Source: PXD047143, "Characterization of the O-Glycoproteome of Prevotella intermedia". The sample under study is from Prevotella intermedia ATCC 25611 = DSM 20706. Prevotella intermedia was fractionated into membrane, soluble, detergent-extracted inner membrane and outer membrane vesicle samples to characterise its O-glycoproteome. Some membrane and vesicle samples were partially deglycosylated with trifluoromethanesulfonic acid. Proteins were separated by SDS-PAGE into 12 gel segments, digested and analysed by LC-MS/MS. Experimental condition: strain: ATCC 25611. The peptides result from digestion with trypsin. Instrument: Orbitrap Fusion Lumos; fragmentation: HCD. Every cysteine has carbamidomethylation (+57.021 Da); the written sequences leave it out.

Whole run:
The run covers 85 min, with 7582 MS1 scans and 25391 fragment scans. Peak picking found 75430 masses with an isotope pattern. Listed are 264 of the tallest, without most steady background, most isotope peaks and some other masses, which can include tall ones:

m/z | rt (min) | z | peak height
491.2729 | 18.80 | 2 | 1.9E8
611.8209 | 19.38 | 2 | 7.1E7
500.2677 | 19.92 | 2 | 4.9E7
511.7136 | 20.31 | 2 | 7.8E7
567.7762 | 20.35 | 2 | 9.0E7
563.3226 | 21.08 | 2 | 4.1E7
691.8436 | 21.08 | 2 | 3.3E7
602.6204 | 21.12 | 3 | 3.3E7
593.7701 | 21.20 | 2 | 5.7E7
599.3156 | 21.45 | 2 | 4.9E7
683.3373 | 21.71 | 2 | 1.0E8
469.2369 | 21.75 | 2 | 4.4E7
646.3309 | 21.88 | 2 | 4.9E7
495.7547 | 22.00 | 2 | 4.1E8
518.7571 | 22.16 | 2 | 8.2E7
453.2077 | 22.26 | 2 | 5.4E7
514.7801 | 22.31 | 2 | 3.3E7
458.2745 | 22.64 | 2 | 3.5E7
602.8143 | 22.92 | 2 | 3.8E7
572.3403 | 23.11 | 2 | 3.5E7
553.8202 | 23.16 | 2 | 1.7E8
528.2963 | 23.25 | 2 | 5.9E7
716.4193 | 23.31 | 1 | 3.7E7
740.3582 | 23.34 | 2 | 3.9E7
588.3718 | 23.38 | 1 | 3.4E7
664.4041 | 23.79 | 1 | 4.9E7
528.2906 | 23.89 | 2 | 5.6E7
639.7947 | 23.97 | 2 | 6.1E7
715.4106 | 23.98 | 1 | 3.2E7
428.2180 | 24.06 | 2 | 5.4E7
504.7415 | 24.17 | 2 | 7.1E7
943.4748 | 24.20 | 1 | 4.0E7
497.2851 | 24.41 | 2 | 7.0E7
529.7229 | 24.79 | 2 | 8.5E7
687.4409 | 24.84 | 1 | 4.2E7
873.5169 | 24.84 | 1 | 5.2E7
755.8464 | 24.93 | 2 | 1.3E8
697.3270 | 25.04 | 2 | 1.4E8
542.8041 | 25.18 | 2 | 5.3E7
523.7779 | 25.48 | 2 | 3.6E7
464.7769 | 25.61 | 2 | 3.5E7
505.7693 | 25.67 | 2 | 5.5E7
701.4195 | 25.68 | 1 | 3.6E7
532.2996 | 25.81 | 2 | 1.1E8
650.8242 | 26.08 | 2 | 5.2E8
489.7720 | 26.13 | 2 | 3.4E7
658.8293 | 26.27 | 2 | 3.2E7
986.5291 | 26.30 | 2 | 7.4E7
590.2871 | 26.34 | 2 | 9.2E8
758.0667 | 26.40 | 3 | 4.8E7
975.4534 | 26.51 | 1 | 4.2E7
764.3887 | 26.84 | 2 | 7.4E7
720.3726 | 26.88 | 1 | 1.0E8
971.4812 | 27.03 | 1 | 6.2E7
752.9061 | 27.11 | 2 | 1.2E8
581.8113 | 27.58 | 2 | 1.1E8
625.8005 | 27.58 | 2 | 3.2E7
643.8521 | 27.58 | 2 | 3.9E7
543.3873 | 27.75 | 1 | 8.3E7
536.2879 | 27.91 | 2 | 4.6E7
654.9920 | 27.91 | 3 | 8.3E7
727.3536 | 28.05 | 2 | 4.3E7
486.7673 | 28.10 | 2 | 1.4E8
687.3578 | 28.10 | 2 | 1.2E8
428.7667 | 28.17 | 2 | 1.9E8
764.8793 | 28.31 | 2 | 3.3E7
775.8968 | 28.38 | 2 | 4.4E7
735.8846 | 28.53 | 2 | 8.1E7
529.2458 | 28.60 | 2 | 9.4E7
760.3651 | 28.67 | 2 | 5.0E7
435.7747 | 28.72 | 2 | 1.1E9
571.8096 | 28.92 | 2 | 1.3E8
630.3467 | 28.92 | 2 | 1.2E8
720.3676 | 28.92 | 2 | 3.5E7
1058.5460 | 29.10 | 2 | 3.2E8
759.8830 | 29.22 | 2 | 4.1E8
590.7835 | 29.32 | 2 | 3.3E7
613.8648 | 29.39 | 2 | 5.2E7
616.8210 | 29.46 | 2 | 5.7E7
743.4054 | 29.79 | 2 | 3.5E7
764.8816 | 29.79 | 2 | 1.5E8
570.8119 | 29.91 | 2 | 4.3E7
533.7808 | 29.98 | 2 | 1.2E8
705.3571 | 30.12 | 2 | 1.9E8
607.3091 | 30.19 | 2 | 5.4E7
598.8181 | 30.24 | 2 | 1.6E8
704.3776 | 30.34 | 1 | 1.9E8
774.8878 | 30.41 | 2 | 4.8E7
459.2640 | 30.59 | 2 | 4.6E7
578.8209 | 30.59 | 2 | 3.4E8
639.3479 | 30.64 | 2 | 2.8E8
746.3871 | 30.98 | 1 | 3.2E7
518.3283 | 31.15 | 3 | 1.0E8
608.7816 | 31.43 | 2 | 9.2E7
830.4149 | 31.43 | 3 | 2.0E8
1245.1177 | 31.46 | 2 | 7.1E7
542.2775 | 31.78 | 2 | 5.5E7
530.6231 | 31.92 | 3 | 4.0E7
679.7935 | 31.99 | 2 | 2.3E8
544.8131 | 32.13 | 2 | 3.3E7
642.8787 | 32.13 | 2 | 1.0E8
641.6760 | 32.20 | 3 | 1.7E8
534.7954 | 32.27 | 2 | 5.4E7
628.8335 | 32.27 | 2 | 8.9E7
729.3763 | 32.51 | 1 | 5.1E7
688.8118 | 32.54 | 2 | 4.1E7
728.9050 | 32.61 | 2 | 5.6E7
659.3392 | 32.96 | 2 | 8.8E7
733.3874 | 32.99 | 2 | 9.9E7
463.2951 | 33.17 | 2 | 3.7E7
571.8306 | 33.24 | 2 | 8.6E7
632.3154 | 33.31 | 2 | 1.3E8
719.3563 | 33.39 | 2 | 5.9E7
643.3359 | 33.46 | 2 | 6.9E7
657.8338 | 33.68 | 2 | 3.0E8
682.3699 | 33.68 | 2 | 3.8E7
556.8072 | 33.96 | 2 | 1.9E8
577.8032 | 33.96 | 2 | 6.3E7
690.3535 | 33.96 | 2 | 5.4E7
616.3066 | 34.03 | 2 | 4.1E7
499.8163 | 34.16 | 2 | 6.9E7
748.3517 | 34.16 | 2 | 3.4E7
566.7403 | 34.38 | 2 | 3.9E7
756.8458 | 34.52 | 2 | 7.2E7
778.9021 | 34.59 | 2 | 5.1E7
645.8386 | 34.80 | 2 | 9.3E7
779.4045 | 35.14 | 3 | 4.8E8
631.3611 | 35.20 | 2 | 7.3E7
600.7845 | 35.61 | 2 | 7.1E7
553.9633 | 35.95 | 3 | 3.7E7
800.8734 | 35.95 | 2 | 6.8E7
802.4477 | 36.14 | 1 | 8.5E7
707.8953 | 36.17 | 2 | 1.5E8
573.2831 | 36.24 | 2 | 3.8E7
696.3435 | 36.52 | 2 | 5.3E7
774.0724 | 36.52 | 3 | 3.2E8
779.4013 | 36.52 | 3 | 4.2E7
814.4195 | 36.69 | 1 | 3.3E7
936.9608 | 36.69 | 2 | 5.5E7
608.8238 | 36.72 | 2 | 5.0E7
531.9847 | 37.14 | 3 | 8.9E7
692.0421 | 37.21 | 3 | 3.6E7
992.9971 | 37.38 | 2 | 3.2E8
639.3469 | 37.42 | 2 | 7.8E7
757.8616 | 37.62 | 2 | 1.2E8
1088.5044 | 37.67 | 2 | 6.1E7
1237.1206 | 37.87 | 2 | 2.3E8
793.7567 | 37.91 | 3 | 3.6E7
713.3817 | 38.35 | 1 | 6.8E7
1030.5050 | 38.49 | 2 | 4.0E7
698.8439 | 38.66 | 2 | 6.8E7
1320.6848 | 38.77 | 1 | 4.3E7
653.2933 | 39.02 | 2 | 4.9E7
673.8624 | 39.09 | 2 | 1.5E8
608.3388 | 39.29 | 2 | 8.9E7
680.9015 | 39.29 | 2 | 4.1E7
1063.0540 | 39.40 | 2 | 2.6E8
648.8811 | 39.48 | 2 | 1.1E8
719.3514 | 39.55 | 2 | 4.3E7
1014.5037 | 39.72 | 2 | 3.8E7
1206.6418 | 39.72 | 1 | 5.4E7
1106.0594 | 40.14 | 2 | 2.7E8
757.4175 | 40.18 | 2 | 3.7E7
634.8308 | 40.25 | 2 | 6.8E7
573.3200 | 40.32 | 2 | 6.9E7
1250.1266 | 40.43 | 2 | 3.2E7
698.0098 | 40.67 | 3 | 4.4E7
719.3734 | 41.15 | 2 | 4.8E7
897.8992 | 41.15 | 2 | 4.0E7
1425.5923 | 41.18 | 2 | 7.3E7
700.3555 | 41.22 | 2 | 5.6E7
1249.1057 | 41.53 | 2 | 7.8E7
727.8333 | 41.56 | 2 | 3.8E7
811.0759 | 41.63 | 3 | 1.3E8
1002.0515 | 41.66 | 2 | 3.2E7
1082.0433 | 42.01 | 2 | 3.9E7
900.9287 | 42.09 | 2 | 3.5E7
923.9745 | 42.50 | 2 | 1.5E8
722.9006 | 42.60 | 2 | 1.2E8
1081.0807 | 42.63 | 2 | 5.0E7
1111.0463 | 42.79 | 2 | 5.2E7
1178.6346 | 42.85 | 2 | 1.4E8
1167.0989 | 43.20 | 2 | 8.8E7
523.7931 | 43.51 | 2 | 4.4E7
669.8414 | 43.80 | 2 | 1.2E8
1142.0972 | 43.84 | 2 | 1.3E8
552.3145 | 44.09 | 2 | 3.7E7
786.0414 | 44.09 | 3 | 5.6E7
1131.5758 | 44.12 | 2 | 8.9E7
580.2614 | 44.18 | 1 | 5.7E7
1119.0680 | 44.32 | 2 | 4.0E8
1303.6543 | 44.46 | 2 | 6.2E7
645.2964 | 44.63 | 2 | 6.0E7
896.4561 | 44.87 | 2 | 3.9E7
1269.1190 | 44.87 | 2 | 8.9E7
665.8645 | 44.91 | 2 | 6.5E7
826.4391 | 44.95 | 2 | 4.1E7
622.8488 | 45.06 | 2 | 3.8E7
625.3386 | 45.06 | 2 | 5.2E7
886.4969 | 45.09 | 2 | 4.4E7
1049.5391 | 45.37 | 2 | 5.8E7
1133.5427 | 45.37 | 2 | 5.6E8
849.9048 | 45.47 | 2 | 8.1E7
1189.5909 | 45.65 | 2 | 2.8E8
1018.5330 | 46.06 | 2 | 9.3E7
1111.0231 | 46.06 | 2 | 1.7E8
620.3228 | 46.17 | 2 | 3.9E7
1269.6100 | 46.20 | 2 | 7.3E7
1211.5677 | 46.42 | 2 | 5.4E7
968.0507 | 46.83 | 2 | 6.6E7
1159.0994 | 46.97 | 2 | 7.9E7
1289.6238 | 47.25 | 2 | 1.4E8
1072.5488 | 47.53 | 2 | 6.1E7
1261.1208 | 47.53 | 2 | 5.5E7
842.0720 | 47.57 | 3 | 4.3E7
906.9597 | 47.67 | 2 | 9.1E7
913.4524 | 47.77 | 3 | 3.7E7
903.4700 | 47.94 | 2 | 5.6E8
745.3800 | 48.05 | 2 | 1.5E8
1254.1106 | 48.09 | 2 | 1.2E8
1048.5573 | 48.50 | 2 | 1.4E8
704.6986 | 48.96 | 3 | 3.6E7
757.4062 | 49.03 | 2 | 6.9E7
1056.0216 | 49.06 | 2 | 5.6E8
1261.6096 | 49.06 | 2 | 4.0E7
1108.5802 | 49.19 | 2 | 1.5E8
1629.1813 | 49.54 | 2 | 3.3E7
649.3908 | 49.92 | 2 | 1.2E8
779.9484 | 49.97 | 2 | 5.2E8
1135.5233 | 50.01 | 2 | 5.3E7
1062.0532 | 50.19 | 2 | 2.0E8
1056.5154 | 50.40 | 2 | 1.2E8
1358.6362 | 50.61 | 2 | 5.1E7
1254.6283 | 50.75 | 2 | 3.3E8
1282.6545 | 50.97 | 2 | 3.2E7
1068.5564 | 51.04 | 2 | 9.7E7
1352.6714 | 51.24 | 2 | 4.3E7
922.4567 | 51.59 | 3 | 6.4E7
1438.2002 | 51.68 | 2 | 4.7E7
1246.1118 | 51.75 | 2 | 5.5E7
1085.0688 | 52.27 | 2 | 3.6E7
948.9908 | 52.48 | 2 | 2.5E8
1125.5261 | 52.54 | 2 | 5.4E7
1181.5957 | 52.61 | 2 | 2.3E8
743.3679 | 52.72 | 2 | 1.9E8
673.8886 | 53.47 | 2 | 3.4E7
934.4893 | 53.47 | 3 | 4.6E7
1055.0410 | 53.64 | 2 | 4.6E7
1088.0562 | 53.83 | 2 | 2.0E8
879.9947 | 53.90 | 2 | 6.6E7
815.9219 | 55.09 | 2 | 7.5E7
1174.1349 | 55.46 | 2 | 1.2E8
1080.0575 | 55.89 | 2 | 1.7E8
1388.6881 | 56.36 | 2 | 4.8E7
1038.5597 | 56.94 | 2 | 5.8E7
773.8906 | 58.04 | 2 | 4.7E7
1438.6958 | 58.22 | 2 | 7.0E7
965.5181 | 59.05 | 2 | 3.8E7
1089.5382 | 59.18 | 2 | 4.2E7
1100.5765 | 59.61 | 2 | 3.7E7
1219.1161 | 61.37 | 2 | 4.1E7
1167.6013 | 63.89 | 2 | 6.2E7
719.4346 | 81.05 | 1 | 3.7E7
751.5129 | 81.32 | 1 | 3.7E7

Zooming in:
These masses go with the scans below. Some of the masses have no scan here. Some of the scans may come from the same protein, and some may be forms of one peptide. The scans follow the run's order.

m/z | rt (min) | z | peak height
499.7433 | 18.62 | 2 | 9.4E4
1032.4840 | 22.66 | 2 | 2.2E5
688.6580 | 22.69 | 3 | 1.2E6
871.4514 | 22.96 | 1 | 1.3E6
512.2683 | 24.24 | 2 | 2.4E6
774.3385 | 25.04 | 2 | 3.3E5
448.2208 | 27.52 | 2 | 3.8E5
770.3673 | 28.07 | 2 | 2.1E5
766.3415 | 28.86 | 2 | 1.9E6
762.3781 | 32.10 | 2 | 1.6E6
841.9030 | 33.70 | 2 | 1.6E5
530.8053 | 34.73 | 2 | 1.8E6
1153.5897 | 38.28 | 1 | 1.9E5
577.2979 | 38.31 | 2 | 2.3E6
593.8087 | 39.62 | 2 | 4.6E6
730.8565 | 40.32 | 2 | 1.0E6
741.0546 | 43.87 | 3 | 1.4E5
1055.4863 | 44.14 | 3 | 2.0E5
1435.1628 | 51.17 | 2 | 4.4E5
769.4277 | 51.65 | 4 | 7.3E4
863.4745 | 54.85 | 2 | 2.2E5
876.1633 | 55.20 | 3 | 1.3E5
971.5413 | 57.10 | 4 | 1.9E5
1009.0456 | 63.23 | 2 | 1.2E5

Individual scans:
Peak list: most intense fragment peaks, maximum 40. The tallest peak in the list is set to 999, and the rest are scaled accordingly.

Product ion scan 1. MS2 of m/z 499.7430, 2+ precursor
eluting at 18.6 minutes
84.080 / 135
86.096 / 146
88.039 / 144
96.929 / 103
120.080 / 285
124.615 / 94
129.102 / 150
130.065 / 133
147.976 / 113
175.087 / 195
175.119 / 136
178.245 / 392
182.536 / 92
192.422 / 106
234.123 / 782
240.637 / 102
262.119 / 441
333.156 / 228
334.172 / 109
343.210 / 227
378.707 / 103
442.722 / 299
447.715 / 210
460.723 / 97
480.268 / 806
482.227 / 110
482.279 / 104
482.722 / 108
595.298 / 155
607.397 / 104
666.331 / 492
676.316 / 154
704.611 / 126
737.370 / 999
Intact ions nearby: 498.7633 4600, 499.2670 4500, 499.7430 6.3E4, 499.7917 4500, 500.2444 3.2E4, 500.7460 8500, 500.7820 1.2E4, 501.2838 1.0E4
Peak labels: y1 +R = 175.119, y3 +PA = 343.210, y4 +H = 480.268, y4^2+ = 240.637, y5 +D = 595.298, y6 +A = 666.331, y7 +A = 737.370, y8^2+ +F = 442.722, b2 +NF = 262.119, b3 +A = 333.156, a2 = 234.123, imm(D) = 88.039, imm(F) = 120.080
Proposed sequence: NFAADHPAR [high, 99%]
From: Phenylalanine--tRNA ligase alpha subunit (pheS, A0A0T7AQ29)

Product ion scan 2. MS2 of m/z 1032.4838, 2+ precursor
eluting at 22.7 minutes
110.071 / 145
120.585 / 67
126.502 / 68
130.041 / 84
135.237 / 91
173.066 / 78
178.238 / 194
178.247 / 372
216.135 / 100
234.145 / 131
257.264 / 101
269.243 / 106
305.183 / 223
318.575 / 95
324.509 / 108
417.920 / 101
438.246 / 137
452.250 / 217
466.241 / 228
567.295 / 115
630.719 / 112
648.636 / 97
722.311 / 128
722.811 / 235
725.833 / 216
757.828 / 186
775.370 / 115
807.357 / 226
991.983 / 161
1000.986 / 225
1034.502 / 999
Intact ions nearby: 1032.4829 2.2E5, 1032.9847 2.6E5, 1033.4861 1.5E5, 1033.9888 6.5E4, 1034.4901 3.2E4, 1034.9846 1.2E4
Peak labels: y2 +SK = 234.145, y3 +A = 305.183, y4 +F = 452.250, b5 = 466.241, b6 +T = 567.295, y2-18 = 216.135, a5 = 438.246, imm(H) = 110.071
Proposed sequence: VTGAHTYGGHGEQM(ox)AVFASK [fairly high, 90%]
From: Malate dehydrogenase (CTM46_00635, A0A0H5B2W5)

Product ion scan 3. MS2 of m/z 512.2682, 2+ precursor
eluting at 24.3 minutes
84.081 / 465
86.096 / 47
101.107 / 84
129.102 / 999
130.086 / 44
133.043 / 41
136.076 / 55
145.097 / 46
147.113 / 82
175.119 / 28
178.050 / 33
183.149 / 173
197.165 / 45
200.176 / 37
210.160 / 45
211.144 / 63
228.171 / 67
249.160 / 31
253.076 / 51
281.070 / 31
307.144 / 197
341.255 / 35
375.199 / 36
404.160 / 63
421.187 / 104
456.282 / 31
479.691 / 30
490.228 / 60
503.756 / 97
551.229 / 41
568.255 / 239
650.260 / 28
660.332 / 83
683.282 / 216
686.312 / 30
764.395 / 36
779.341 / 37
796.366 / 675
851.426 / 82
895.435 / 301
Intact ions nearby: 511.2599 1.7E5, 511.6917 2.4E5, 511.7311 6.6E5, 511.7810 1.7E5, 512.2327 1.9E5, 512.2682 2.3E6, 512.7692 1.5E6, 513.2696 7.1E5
Peak labels: y1 +K = 147.113, y2 +C = 307.144, y3 +N = 421.187, y4 +F = 568.255, y5 +D = 683.282, y6 +L = 796.366, y7 +V = 895.435, b2 +KV = 228.171, b3 +L = 341.255, b4 +D = 456.282, y1-18 = 129.102, y1-17 = 130.086, y3-17 = 404.160, y4-17 = 551.229, y6-17 = 779.341, b2-18 = 210.160, b2-17 = 211.144, a1 = 101.107, a2 = 200.176, p-17^2+ = 503.756, internal LDFN = 490.228, imm(K-17) = 84.081, imm(L/I) = 86.096, imm(C(cam)) = 133.043
Proposed sequence: KVLDFNCK [high, 99%]
From: FAA hydrolase family protein (CLI71_08120, A0A2A6EDZ3)

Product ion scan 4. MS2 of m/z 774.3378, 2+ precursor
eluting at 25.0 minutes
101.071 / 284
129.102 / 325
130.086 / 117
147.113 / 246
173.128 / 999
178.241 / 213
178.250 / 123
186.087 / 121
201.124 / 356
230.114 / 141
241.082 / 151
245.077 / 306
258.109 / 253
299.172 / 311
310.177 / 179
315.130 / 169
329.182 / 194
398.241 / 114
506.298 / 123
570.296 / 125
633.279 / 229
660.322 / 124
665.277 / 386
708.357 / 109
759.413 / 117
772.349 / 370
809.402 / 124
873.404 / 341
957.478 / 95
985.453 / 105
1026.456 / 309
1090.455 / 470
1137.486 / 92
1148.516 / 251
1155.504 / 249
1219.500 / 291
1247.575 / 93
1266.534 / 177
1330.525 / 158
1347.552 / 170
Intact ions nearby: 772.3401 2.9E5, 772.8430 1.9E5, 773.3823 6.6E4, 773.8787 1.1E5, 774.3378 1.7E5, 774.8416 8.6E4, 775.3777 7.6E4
Peak labels: y1 +K = 147.113, y2 +Y = 310.177, y4 +M(ox)L = 570.296, y6 +SD = 772.349, y7 +T = 873.404, y9 +GC = 1090.455, y10 +E = 1219.500, y11 +Q = 1347.552, b2 +TV = 201.124, b3 +Q = 329.182, y1-18 = 129.102, y1-17 = 130.086, y4-64 = 506.298, y6-64 = 708.357, y7-64 = 809.402, y9-64 = 1026.456, y10-64 = 1155.504, y11-17 = 1330.525, y11-18^2+ = 665.277, a2 = 173.128, internal QE-28 = 230.114, internal QE = 258.109, internal QEG = 315.130, imm(Q) = 101.071
Proposed sequence: TVQEGCTSDM(ox)LYK [high, 99%]
From: FAA hydrolase family protein (CLI71_08120, A0A2A6EDZ3)
Probable co-eluting peptide: IGQVYNVGGHNEMK, charge 2, m/z 773.38; its peaks: b3 = 299.172, b4 = 398.241, y9 = 985.453, y10 = 1148.516

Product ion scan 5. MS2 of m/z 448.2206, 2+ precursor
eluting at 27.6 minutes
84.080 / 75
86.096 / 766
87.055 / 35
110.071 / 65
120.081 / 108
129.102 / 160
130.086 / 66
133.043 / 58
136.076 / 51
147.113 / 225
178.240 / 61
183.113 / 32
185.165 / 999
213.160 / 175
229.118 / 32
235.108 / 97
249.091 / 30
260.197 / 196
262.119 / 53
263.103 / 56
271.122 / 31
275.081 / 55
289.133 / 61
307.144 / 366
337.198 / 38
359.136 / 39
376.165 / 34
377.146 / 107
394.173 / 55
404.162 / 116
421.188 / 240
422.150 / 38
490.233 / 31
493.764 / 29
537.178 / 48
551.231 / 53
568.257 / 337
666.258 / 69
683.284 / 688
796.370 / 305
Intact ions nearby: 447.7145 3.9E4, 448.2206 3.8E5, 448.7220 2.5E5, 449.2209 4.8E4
Relative to scan 3, the neutral mass is about 128.10 Da lighter. The peaks in common include that scan's y1, y2, y3, y4, y5 and y6. Shifted by that mass: that scan's b3 to 213.160 (b2 here).
Peak labels: y1 +K = 147.113, y2 +C = 307.144, y3 +N = 421.188, y4 +F = 568.257, y5 +D = 683.284, y6 +L = 796.370, b2 +VL = 213.160, y1-18 = 129.102, y1-17 = 130.086, y2-18 = 289.133, y3-17 = 404.162, y4-17 = 551.231, y5-17 = 666.258, a2 = 185.165, internal LD = 229.118, internal DF-28 = 235.108, internal FN = 262.119, internal DF = 263.103, internal NC = 275.081, internal DFN = 377.146, internal FNC = 422.150, internal LDFN = 490.233, internal DFNC = 537.178, imm(K-17) = 84.080, imm(L/I) = 86.096, imm(N) = 87.055, imm(F) = 120.081, imm(C(cam)) = 133.043
Proposed sequence: VLDFNCK [high, 99%]
From: FAA hydrolase family protein (CLI71_08120, A0A2A6EDZ3)

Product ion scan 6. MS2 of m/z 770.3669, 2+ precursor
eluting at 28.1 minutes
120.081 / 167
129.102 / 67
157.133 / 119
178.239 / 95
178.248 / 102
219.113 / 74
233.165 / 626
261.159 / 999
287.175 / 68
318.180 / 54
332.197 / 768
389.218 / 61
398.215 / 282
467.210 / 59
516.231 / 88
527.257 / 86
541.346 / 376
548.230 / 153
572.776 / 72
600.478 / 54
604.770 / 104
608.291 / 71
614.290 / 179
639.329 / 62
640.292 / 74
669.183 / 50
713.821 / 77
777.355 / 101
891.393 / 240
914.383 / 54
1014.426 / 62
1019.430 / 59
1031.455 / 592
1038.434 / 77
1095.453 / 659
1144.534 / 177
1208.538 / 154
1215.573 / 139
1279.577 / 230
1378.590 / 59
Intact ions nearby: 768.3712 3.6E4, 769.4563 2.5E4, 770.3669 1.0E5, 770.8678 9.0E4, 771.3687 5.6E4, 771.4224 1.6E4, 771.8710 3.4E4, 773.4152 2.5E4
Peak labels: y3 +HNK = 398.215, y4 +E = 527.257, y5 +S = 614.290, y6 +Y = 777.355, y7 +N = 891.393, y8 +M(ox) = 1038.434, y9 +G = 1095.453, y9^2+ = 548.230, y10 +I = 1208.538, y10^2+ = 604.770, y12^2+ +FA = 713.821, b2 +IF = 261.159, b3 +A = 332.197, b11 = 1279.577, b11^2+ = 640.292, y1-18 = 129.102, y9-64 = 1031.455, y9-64^2+ = 516.231, y10-64 = 1144.534, y10-64^2+ = 572.776, y11-64 = 1215.573, a2 = 233.165, internal FA = 219.113, internal FAIG = 389.218, imm(F) = 120.081
Proposed sequence: IFAIGM(ox)NYSEHNK [high, 99%]
From: FAA hydrolase family protein (CLI71_08120, A0A2A6EDZ3)

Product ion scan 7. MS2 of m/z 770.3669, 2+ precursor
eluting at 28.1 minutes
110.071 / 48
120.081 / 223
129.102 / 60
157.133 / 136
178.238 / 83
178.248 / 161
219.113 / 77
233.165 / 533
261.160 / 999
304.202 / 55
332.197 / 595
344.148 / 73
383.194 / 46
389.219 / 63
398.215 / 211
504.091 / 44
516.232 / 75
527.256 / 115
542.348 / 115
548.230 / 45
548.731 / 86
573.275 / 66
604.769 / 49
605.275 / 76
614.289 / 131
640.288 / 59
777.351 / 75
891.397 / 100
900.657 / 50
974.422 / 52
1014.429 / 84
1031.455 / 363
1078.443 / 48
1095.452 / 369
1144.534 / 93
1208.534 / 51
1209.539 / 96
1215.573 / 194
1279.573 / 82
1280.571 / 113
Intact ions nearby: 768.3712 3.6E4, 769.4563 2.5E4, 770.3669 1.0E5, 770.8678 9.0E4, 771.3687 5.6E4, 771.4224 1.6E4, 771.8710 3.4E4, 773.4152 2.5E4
The same precursor as scan 6 and at about the same time. Shared peaks include that scan's y4, y5, y6, y7, y9, y9^2+, y10 and y10^2+.
Peak labels: y3 +HNK = 398.215, y4 +E = 527.256, y5 +S = 614.289, y6 +Y = 777.351, y7 +N = 891.397, y9 +GM(ox) = 1095.452, y9^2+ = 548.230, y10 +I = 1208.534, y10^2+ = 604.769, b2 +IF = 261.160, b3 +A = 332.197, b11 = 1279.573, b11^2+ = 640.288, y1-18 = 129.102, y9-64 = 1031.455, y9-64^2+ = 516.232, y10-64 = 1144.534, y11-64 = 1215.573, a2 = 233.165, a3 = 304.202, internal FA = 219.113, internal FAIG = 389.219, imm(H) = 110.071, imm(F) = 120.081, b11 13C = 1280.571
Proposed sequence: IFAIGM(ox)NYSEHNK [high, 99%]
From: FAA hydrolase family protein (CLI71_08120, A0A2A6EDZ3)

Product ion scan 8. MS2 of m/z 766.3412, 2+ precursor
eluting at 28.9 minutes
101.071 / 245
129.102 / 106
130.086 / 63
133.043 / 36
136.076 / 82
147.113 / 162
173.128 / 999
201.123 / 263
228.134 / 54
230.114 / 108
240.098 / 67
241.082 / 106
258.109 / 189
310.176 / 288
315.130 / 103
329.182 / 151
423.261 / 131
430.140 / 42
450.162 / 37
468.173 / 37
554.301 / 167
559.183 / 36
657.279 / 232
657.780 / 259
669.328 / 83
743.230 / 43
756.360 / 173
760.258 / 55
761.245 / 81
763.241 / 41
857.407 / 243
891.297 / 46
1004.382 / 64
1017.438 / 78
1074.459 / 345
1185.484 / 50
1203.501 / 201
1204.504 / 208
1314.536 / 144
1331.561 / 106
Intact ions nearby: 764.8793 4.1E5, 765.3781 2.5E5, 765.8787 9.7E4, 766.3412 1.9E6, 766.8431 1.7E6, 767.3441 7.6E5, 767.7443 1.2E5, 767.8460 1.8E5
Compared with scan 4, the neutral mass is about 15.99 Da lighter. Recurring here: that scan's b2, b3, y1 and y2. Moved by the same mass: that scan's y4 to 554.301, y6 to 756.360, y7 to 857.407, y9 to 1074.459, y10 to 1203.501.
Peak labels: y1 +K = 147.113, y2 +Y = 310.176, y3 +L = 423.261, y4 +M = 554.301, y5 +D = 669.328, y6 +S = 756.360, y7 +T = 857.407, y8 +C = 1017.438, y9 +G = 1074.459, y10 +E = 1203.501, y11 +Q = 1331.561, b2 +TV = 201.123, b3 +Q = 329.182, y1-18 = 129.102, y1-17 = 130.086, y10-18 = 1185.484, y11-17 = 1314.536, b11-18 = 1204.504, a2 = 173.128, internal VQ = 228.134, internal QE-28 = 230.114, internal QE-18 = 240.098, internal QE = 258.109, internal QEG = 315.130, imm(Q) = 101.071, imm(C(cam)) = 133.043, imm(Y) = 136.076
Proposed sequence: TVQEGCTSDMLYK [high, 99%]
From: FAA hydrolase family protein (CLI71_08120, A0A2A6EDZ3)

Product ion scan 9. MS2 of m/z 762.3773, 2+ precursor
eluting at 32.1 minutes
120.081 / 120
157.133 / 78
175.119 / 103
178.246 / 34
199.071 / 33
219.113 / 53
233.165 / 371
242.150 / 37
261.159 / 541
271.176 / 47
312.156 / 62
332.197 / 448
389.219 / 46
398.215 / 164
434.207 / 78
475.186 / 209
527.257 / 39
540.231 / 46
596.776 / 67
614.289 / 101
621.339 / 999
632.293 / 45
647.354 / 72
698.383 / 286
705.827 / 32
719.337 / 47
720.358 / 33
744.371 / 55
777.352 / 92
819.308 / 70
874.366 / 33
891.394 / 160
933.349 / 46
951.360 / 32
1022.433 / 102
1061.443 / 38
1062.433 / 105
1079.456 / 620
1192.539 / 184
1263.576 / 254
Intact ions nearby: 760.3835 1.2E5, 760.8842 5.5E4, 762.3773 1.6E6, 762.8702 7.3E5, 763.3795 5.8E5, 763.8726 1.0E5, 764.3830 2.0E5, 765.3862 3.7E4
Compared with scan 6, the neutral mass is about 15.98 Da lighter. Shared peaks include that scan's b2, b3, y3, y4, y5, y6 and y7. Moved by the same mass, divided by the ion's charge: that scan's b11 to 1263.576, b11^2+ to 632.293, y8 to 1022.433, y9 to 1079.456, y9^2+ to 540.231.
Peak labels: y3 +HNK = 398.215, y4 +E = 527.257, y5 +S = 614.289, y6 +Y = 777.352, y7 +N = 891.394, y8 +M = 1022.433, y9 +G = 1079.456, y9^2+ = 540.231, y10 +I = 1192.539, y10^2+ = 596.776, y12^2+ +FA = 705.827, b2 +IF = 261.159, b3 +A = 332.197, b11 = 1263.576, b11^2+ = 632.293, y7-17 = 874.366, y9-18 = 1061.443, y9-17 = 1062.433, a2 = 233.165, internal FA = 219.113, internal AIG = 242.150, internal FAIG = 389.219, imm(F) = 120.081
Proposed sequence: IFAIGMNYSEHNK [fairly high, 90%]
From: FAA hydrolase family protein (CLI71_08120, A0A2A6EDZ3)

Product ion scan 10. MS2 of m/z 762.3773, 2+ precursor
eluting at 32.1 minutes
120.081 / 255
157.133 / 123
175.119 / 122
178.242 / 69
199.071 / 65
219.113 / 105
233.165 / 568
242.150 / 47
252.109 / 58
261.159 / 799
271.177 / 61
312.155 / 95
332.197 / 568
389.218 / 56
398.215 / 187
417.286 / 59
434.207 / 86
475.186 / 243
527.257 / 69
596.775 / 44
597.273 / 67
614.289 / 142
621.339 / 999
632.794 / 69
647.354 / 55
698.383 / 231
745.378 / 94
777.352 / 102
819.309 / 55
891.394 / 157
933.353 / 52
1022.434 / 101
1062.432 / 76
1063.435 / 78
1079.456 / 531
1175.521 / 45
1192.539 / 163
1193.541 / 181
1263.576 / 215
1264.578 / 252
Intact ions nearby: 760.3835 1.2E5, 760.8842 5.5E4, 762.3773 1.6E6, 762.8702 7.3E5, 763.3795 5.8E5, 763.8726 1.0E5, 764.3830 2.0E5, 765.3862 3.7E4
Same precursor as scan 9 and at about the same time. The peaks in common include that scan's y4, y5, y6, y7, y8, y9, y10 and y10^2+.
Peak labels: y3 +HNK = 398.215, y4 +E = 527.257, y5 +S = 614.289, y6 +Y = 777.352, y7 +N = 891.394, y8 +M = 1022.434, y9 +G = 1079.456, y10 +I = 1192.539, y10^2+ = 596.775, b2 +IF = 261.159, b3 +A = 332.197, b11 = 1263.576, y9-17 = 1062.432, y10-17 = 1175.521, a2 = 233.165, internal FA = 219.113, internal AIG = 242.150, internal HN = 252.109, internal FAIG = 389.218, imm(F) = 120.081, y9-17 13C = 1063.435, y10 13C = 1193.541, b11 13C = 1264.578
Proposed sequence: IFAIGMNYSEHNK [fairly high, 90%]
From: FAA hydrolase family protein (CLI71_08120, A0A2A6EDZ3)

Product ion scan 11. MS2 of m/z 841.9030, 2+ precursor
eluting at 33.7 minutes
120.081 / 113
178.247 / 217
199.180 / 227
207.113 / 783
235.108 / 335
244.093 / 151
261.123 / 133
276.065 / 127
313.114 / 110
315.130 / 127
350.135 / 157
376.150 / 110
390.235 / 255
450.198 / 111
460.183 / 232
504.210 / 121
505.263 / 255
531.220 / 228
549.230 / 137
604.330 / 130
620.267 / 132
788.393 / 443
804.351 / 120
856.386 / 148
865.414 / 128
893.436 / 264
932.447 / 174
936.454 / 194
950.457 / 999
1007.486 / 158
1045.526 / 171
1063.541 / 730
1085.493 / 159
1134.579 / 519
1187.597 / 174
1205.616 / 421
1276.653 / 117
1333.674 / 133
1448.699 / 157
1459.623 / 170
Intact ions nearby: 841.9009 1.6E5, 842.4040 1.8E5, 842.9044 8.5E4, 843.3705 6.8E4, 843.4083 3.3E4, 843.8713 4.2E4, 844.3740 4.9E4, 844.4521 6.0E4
Peak labels: y3 +KDK = 390.235, y4 +D = 505.263, y5 +V = 604.330, y7 +SW(ox) = 893.436, y8 +G = 950.457, y9 +L = 1063.541, y10 +A = 1134.579, y11 +A = 1205.616, y12 +A = 1276.653, y13 +G = 1333.674, y14 +D = 1448.699, b2 +SF = 235.108, b3 +D = 350.135, b6 +GAA = 549.230, b7 +A = 620.267, y6-18 = 788.393, y8-18 = 932.447, y9-18 = 1045.526, y11-18 = 1187.597, b5-18 = 460.183, b6-18 = 531.220, a2 = 207.113, internal DGA = 244.093, internal DGAA = 315.130, internal SW(ox)VD = 504.210, imm(F) = 120.081
Proposed sequence: SFDGAAALGSW(ox)VDKDK [medium, 75%]
From: FAA hydrolase family protein (CLI71_08120, A0A2A6EDZ3), if the peptide is right

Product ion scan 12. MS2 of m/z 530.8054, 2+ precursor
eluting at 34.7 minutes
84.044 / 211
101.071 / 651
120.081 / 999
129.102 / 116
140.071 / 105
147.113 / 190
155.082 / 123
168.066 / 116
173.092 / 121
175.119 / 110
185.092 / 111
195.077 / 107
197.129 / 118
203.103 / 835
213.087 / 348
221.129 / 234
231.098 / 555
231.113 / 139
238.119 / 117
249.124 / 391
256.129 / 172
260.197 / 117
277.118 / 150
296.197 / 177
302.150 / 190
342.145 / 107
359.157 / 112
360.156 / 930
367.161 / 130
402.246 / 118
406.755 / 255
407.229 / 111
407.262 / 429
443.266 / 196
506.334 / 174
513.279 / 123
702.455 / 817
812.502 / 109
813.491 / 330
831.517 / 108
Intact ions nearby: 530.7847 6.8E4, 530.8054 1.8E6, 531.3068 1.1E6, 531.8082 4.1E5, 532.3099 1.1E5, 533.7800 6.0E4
Peak labels: y1 +K = 147.113, y2 +L = 260.197, y3 +F = 407.262, y4 +V = 506.334, y6 +PV = 702.455, b2 +TE = 231.098, b3 +Q = 359.157, y1-18 = 129.102, y7-17 = 813.491, b2-18 = 213.087, a2 = 203.103, internal PV = 197.129, internal PVV = 296.197, internal PVVF = 443.266, imm(E-18) = 84.044, imm(Q) = 101.071, imm(F) = 120.081
Proposed sequence: TEQPVVFLK [high, 99%]
From: FAA hydrolase family protein (CLI71_08120, A0A2A6EDZ3)

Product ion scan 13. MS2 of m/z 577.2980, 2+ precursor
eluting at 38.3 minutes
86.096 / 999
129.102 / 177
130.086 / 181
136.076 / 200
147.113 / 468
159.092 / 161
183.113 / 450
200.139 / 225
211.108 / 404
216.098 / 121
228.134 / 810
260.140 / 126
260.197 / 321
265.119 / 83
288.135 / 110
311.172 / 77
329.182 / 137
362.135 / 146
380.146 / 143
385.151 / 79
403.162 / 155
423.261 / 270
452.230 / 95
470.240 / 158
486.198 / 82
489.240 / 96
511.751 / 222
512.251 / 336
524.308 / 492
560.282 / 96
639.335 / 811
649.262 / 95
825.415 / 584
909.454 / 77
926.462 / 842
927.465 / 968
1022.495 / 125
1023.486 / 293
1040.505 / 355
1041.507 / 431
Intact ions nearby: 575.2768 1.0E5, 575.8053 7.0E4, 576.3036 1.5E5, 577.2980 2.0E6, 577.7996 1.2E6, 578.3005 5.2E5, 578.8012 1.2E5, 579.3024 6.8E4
Peak labels: y1 +K = 147.113, y2 +L = 260.197, y3 +Y = 423.261, y4 +T = 524.308, y5 +D = 639.335, y6 +W = 825.415, y7 +T = 926.462, y8 +N = 1040.505, b2 +LN = 228.134, b3 +T = 329.182, y1-18 = 129.102, y1-17 = 130.086, y8-18 = 1022.495, y8-17 = 1023.486, y8-18^2+ = 511.751, b2-17 = 211.108, b3-18 = 311.172, a2 = 200.139, internal NT = 216.098, internal TW-28 = 260.140, internal TY = 265.119, internal TW = 288.135, internal DTY-18 = 362.135, internal DTY = 380.146, internal TWD-18 = 385.151, internal TWD = 403.162, imm(L/I) = 86.096, imm(Y) = 136.076, imm(W) = 159.092, y7 13C = 927.465, y8 13C = 1041.507
Proposed sequence: LNTWDTYLK [high, 99%]
From: 3-deoxy-D-manno-octulosonate 8-phosphate phosphatase (PI172_2384, A0AAD1BMU4)

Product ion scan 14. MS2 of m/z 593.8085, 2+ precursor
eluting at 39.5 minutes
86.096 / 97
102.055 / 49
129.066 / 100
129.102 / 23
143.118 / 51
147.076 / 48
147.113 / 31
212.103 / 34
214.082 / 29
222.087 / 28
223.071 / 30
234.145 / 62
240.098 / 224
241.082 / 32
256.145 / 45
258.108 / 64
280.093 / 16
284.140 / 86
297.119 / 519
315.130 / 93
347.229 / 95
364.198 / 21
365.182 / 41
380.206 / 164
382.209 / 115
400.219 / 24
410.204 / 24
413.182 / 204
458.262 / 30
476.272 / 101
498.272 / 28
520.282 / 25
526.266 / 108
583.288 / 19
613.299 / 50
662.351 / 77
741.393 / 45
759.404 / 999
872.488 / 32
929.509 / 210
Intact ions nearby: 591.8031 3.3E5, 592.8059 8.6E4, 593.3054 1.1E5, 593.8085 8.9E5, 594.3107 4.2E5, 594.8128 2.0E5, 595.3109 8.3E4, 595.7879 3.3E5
Peak labels: y1 +K = 147.113, y2 +S = 234.145, y3 +L = 347.229, y4 +E = 476.272, y5 +W = 662.351, y6 +P = 759.404, y6^2+ = 380.206, y7 +L = 872.488, y8 +G = 929.509, b2 +EQ = 258.108, b3 +G = 315.130, y1-18 = 129.102, y4-18 = 458.262, y6-18 = 741.393, y9-18^2+ = 520.282, b2-18 = 240.098, b2-17 = 241.082, b3-18 = 297.119, b4-18 = 410.204, a1 = 102.055, internal PW-28 = 256.145, internal PW = 284.140, internal PWE = 413.182, internal LPWE = 526.266, internal PWELS = 613.299, imm(L/I) = 86.096
Proposed sequence: EQGLPWELSK [high, 99%]
From: FAA hydrolase family protein (CLI71_08120, A0A2A6EDZ3)

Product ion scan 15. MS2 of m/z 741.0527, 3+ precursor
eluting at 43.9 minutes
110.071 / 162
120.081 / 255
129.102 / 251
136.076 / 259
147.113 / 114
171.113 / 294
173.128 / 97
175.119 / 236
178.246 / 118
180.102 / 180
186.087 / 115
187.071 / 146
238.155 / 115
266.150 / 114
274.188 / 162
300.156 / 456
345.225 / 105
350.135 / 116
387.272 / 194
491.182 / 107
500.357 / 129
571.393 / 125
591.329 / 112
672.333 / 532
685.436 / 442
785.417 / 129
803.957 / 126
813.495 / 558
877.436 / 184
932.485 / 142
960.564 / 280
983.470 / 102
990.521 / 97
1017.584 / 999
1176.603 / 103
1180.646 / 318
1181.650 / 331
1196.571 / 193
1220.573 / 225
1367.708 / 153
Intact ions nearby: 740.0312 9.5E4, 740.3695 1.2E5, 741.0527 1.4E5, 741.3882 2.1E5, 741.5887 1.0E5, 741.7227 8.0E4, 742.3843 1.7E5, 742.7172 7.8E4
Peak labels: y1 +R = 175.119, y3 +LG = 345.225, y6 +PDD = 672.333, y7 +I = 785.417, y8 +F = 932.485, y10 +PF = 1176.603, b2 +AD = 187.071, imm(F) = 120.081
Proposed sequence: ADSSLLKDSKPFFIPDDLGR [fairly high, 90%]
From: FAA hydrolase family protein (CLI71_08120, A0A2A6EDZ3)

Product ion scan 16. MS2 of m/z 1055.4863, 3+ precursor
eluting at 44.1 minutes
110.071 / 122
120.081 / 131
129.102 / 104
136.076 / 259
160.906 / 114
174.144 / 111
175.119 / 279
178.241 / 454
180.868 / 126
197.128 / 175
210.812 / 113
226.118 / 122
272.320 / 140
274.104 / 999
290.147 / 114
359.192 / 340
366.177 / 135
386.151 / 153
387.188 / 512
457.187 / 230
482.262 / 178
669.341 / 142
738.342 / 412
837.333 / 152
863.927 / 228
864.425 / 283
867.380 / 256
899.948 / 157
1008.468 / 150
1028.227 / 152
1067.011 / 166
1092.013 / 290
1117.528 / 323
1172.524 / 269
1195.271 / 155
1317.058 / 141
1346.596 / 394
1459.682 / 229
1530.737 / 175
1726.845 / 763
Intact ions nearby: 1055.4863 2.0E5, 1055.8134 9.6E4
Peak labels: y1 +R = 175.119, y2 +D = 290.147, y6 = 738.342, y7 +E = 867.380, y9 +HL = 1117.528, y11 +ND = 1346.596, y12 +I = 1459.682, y13 +A = 1530.737, y15 +PV = 1726.845, y15^2+ = 863.927, y20^2+ = 1092.013, b3 +TGD = 274.104, b4 +I = 387.188, b5-18 = 482.262, a4 = 359.192, internal PV = 197.128, internal PAG = 226.118, internal DHL = 366.177, internal GCPA = 386.151, internal PAGCA = 457.187, imm(H) = 110.071, imm(Y) = 136.076, y15^2+ 13C = 864.425
Proposed sequence: TGDIIYTGCPAGCAPVAINDHLEGYVEDR at M+1 [fairly high, 90%]
From: FAA hydrolase family protein (CLI71_08120, A0A2A6EDZ3)

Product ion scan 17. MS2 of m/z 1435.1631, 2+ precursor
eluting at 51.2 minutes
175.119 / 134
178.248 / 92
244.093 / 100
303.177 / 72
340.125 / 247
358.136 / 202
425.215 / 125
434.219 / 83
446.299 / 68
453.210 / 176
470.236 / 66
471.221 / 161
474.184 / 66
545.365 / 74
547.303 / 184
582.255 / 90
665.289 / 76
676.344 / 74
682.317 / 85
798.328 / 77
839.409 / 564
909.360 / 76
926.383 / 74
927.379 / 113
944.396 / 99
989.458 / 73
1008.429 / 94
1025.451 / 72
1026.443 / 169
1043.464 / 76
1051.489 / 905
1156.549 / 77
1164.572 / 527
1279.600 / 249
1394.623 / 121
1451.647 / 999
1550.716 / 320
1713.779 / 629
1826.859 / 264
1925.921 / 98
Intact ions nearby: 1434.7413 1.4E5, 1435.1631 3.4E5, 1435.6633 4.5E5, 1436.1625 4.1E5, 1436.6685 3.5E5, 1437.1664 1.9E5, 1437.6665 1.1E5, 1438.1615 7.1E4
Peak labels: y1 +R = 175.119, y2 +Q = 303.177, y3 +M = 434.219, y4 +I = 547.303, y5 +E = 676.344, y6 +Y = 839.409, y8 +PD = 1051.489, y9 +I = 1164.572, y10 +D = 1279.600, y11 +D = 1394.623, y12 +G = 1451.647, y13 +V = 1550.716, y14 +Y = 1713.779, y15 +I = 1826.859, y16 +V = 1925.921, b2 +EN = 244.093, b3 +N = 358.136, b4 +L = 471.221, b8 = 944.396, b9 +V = 1043.464, b10 +I = 1156.549, b3-18 = 340.125, b4-18 = 453.210, b5-17 = 582.255, b6-18 = 682.317, b7-17 = 798.328, b8-18 = 926.383, b9-18 = 1025.451, b9-17 = 1026.443, internal NNLQ = 470.236, internal QTDE = 474.184
Proposed sequence: ENNLQTDEVIYVGDDIPDYEIMQR [high, 99%]
From: 3-deoxy-D-manno-octulosonate 8-phosphate phosphatase (PI172_2384, A0AAD1BMU4)

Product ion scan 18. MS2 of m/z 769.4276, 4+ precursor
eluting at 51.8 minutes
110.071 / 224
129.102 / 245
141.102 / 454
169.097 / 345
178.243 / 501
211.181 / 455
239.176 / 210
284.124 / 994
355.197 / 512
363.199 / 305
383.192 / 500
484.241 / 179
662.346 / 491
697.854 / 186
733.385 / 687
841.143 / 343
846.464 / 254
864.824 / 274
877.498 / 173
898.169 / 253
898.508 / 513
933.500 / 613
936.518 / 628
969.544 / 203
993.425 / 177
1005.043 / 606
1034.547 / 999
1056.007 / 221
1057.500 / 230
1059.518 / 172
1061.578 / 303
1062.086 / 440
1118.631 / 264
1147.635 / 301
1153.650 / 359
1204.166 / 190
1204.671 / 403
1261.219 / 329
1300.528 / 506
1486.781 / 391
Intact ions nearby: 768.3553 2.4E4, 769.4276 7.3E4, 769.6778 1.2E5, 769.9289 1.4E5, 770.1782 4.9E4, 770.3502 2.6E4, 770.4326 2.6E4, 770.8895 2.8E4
Peak labels: y3 +STR = 363.199, y6 +ALD = 662.346, y7 +A = 733.385, y8 +L = 846.464, y9 +S = 933.500, y10 +T = 1034.547, y11 +L = 1147.635, y14 +PNQ = 1486.781, y18^2+ = 936.518, y19^2+ +H = 1005.043, y20^2+ +I = 1061.578, y22^2+ +AL = 1153.650, y23^2+ +T = 1204.166, y26^3+ +TAL = 898.169, y28^3+ +DV = 969.544, b2 +PA = 169.097, b3 +D = 284.124, b4 +V = 383.192, b5 +T = 484.241, a2 = 141.102, a4 = 355.197, imm(H) = 110.071, y26^3+ 13C = 898.508, y20^2+ 13C = 1062.086, y23^2+ 13C = 1204.671
Proposed sequence: PADVTALTALIHSGLKPNQLTSLAALDSTR [high, 99%]
From: Malate dehydrogenase (CTM46_00635, A0A0H5B2W5)

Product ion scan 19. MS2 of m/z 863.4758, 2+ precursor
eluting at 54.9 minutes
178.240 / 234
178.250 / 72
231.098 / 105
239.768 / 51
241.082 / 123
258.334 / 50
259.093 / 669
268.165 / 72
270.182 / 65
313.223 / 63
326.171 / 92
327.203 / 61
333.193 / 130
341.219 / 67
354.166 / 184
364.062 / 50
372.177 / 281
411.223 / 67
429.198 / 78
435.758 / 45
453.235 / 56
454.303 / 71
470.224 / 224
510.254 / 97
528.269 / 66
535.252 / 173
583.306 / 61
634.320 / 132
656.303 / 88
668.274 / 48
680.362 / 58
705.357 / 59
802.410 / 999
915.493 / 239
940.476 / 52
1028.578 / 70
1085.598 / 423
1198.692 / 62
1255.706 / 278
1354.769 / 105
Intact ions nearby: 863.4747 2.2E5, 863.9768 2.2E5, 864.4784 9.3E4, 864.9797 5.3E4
Peak labels: y2 +WK = 333.193, y4 +SD = 535.252, y5 +V = 634.320, y6 +A = 705.357, y7 +P = 802.410, y8 +I = 915.493, y9 +I = 1028.578, y10 +G = 1085.598, y11 +L = 1198.692, y12 +G = 1255.706, y13 +V = 1354.769, b2 +EE = 259.093, b3 +I = 372.177, b5 +VG = 528.269, b2-18 = 241.082, b3-18 = 354.166, b4-18 = 453.235, b5-18 = 510.254, b7-18 = 680.362, a2 = 231.098, internal PAV = 268.165, internal IVG = 270.182, internal VGLG = 327.203, internal GLGI = 341.219, internal PAVSD = 470.224, internal PAVSDW = 656.303
Proposed sequence: EEIVGLGIIPAVSDWK [high, 99%]
From: Malate dehydrogenase (CTM46_00635, A0A0H5B2W5)

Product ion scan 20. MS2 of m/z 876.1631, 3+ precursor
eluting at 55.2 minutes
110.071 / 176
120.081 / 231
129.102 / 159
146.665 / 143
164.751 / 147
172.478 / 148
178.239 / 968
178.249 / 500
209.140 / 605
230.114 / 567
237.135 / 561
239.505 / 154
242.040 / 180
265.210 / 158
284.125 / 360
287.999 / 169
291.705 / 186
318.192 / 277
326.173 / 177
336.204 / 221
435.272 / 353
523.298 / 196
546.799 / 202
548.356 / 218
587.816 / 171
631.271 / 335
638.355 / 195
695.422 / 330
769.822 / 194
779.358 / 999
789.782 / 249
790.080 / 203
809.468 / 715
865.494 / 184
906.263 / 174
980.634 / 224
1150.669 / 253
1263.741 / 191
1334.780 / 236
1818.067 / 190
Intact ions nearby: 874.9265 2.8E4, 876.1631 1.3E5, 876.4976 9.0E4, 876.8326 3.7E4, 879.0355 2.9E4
Peak labels: y2 +PN = 230.114, y8 = 865.494, y11 +TAL = 1150.669, y12 +L = 1263.741, y13 +A = 1334.780, b2 +HV = 237.135, b3 +V = 336.204, b4 +V = 435.272, b5 +I = 548.356, b6 +F = 695.422, b7 +N = 809.468, b10^2+ +PAD = 546.799, b3-18 = 318.192, b11-17^2+ = 587.816, a2 = 209.140, internal PAD = 284.125, imm(H) = 110.071, imm(F) = 120.081
Proposed sequence: HVVVIFNPADVTALTALIHSGLKPN [high, 99%]
From: Malate dehydrogenase (CTM46_00635, A0A0H5B2W5)

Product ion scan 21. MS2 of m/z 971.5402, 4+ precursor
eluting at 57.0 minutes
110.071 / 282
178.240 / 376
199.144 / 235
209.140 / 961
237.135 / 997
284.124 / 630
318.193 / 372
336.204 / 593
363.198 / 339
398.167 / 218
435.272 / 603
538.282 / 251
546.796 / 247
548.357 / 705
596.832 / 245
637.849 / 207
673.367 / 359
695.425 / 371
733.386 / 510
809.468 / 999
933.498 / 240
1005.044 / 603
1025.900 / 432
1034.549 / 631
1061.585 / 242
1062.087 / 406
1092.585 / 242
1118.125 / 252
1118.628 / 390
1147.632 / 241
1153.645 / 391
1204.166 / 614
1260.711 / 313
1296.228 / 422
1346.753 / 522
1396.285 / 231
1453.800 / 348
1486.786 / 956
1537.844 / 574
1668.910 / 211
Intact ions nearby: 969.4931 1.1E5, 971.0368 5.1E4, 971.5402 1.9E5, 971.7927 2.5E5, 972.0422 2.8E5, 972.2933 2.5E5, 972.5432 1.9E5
Compared with scan 18, this peptide measures about 808.45 Da heavier. The peaks in common include scan 18's y9, y10, y11, y14, y19^2+, y20^2+, y22^2+ and y23^2+. Moved by the same mass: scan 18's b3 to 1092.585 (b10 here).
Peak labels: y3 +STR = 363.198, y7 = 733.386, y9 +SL = 933.498, y10 +T = 1034.549, y11 +L = 1147.632, y14 +PNQ = 1486.786, y19^2+ = 1005.044, y20^2+ +I = 1061.585, y21^2+ +L = 1118.125, y22^2+ +A = 1153.645, y23^2+ +T = 1204.166, y24^2+ +L = 1260.711, y25^2+ +A = 1296.228, y26^2+ +T = 1346.753, y27^2+ +V = 1396.285, y28^2+ +D = 1453.800, y30^2+ +PA = 1537.844, b2 +HV = 237.135, b3 +V = 336.204, b4 +V = 435.272, b5 +I = 548.357, b6 +F = 695.425, b7 +N = 809.468, b10 +PAD = 1092.585, b10^2+ = 546.796, b3-18 = 318.193, b10-17^2+ = 538.282, b12-18^2+ = 637.849, b13-18^2+ = 673.367, a2 = 209.140, internal VV = 199.144, internal PAD = 284.124, internal NPAD = 398.167, imm(H) = 110.071, y20^2+ 13C = 1062.087, y21^2+ 13C = 1118.628
Proposed sequence: HVVVIFNPADVTALTALIHSGLKPNQLTSLAALDSTR [high, 99%]
From: Malate dehydrogenase (CTM46_00635, A0A0H5B2W5)

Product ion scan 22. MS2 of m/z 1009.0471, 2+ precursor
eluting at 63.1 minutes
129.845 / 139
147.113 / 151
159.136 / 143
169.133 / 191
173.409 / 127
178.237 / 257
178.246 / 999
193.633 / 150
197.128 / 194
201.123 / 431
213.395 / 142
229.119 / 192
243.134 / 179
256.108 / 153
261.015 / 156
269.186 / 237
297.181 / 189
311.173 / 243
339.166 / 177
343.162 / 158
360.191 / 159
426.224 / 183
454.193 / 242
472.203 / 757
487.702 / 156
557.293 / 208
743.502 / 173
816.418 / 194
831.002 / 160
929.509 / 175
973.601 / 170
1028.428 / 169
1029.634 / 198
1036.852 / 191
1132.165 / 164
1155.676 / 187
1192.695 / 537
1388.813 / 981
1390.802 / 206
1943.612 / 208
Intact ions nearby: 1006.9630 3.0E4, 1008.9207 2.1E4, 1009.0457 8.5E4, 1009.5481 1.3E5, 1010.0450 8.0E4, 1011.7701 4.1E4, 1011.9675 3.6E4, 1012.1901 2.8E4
Peak labels: no ion series assigned
Proposed sequence: unknown

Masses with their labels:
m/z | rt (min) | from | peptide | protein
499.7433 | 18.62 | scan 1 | NFAADHPAR | pheS
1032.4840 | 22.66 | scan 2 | VTGAHTYGGHGEQM(ox)AVFASK | Malate dehydrogenase (A0A0H5B2W5)
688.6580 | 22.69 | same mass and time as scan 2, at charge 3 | VTGAHTYGGHGEQM(ox)AVFASK | Malate dehydrogenase (A0A0H5B2W5)
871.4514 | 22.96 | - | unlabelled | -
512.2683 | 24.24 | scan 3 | KVLDFNCK | FAA hydrolase family protein (A0A2A6EDZ3)
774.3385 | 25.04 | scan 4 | TVQEGCTSDM(ox)LYK | FAA hydrolase family protein (A0A2A6EDZ3)
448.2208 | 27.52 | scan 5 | VLDFNCK | FAA hydrolase family protein (A0A2A6EDZ3)
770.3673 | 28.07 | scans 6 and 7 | IFAIGM(ox)NYSEHNK | FAA hydrolase family protein (A0A2A6EDZ3)
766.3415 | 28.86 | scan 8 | TVQEGCTSDMLYK | FAA hydrolase family protein (A0A2A6EDZ3)
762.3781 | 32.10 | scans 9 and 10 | IFAIGMNYSEHNK | FAA hydrolase family protein (A0A2A6EDZ3)
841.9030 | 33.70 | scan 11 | SFDGAAALGSW(ox)VDKDK (uncertain) | FAA hydrolase family protein (A0A2A6EDZ3), if the peptide is right
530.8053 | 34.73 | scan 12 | TEQPVVFLK | FAA hydrolase family protein (A0A2A6EDZ3)
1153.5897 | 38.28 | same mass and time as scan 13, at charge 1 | LNTWDTYLK | 3-deoxy-D-manno-octulosonate 8-phosphate phosphatase (A0AAD1BMU4)
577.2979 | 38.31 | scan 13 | LNTWDTYLK | 3-deoxy-D-manno-octulosonate 8-phosphate phosphatase (A0AAD1BMU4)
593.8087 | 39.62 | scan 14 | EQGLPWELSK | FAA hydrolase family protein (A0A2A6EDZ3)
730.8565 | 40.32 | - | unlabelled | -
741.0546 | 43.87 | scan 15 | ADSSLLKDSKPFFIPDDLGR | FAA hydrolase family protein (A0A2A6EDZ3)
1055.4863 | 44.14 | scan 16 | TGDIIYTGCPAGCAPVAINDHLEGYVEDR at M+1 | FAA hydrolase family protein (A0A2A6EDZ3)
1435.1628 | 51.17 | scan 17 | ENNLQTDEVIYVGDDIPDYEIMQR | 3-deoxy-D-manno-octulosonate 8-phosphate phosphatase (A0AAD1BMU4)
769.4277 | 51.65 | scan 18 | PADVTALTALIHSGLKPNQLTSLAALDSTR | Malate dehydrogenase (A0A0H5B2W5)
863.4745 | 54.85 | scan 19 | EEIVGLGIIPAVSDWK | Malate dehydrogenase (A0A0H5B2W5)
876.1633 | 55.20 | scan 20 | HVVVIFNPADVTALTALIHSGLKPN | Malate dehydrogenase (A0A0H5B2W5)
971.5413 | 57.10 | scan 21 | HVVVIFNPADVTALTALIHSGLKPNQLTSLAALDSTR | Malate dehydrogenase (A0A0H5B2W5)
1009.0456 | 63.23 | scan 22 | unlabelled | -

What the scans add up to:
- Scans 2, 18, 19, 20 and 21: 5 peptides of Malate dehydrogenase (CTM46_00635, A0A0H5B2W5). These scans cover residues 119-155, 171-190 and 309-324 of its 330 residues.
- Scans 3, 4, 5, 6, 7, 8, 9, 10, 12, 14, 15 and 16: 8 peptides of FAA hydrolase family protein (CLI71_08120, A0A2A6EDZ3). These scans cover residues 3-15, 24-52, 99-108, 141-153 and 169-205 of its 205 residues. Scan 11 may belong here too.
- Scans 13 and 17: 2 peptides of 3-deoxy-D-manno-octulosonate 8-phosphate phosphatase (PI172_2384, A0AAD1BMU4). These scans cover residues 86-118 of its 172 residues.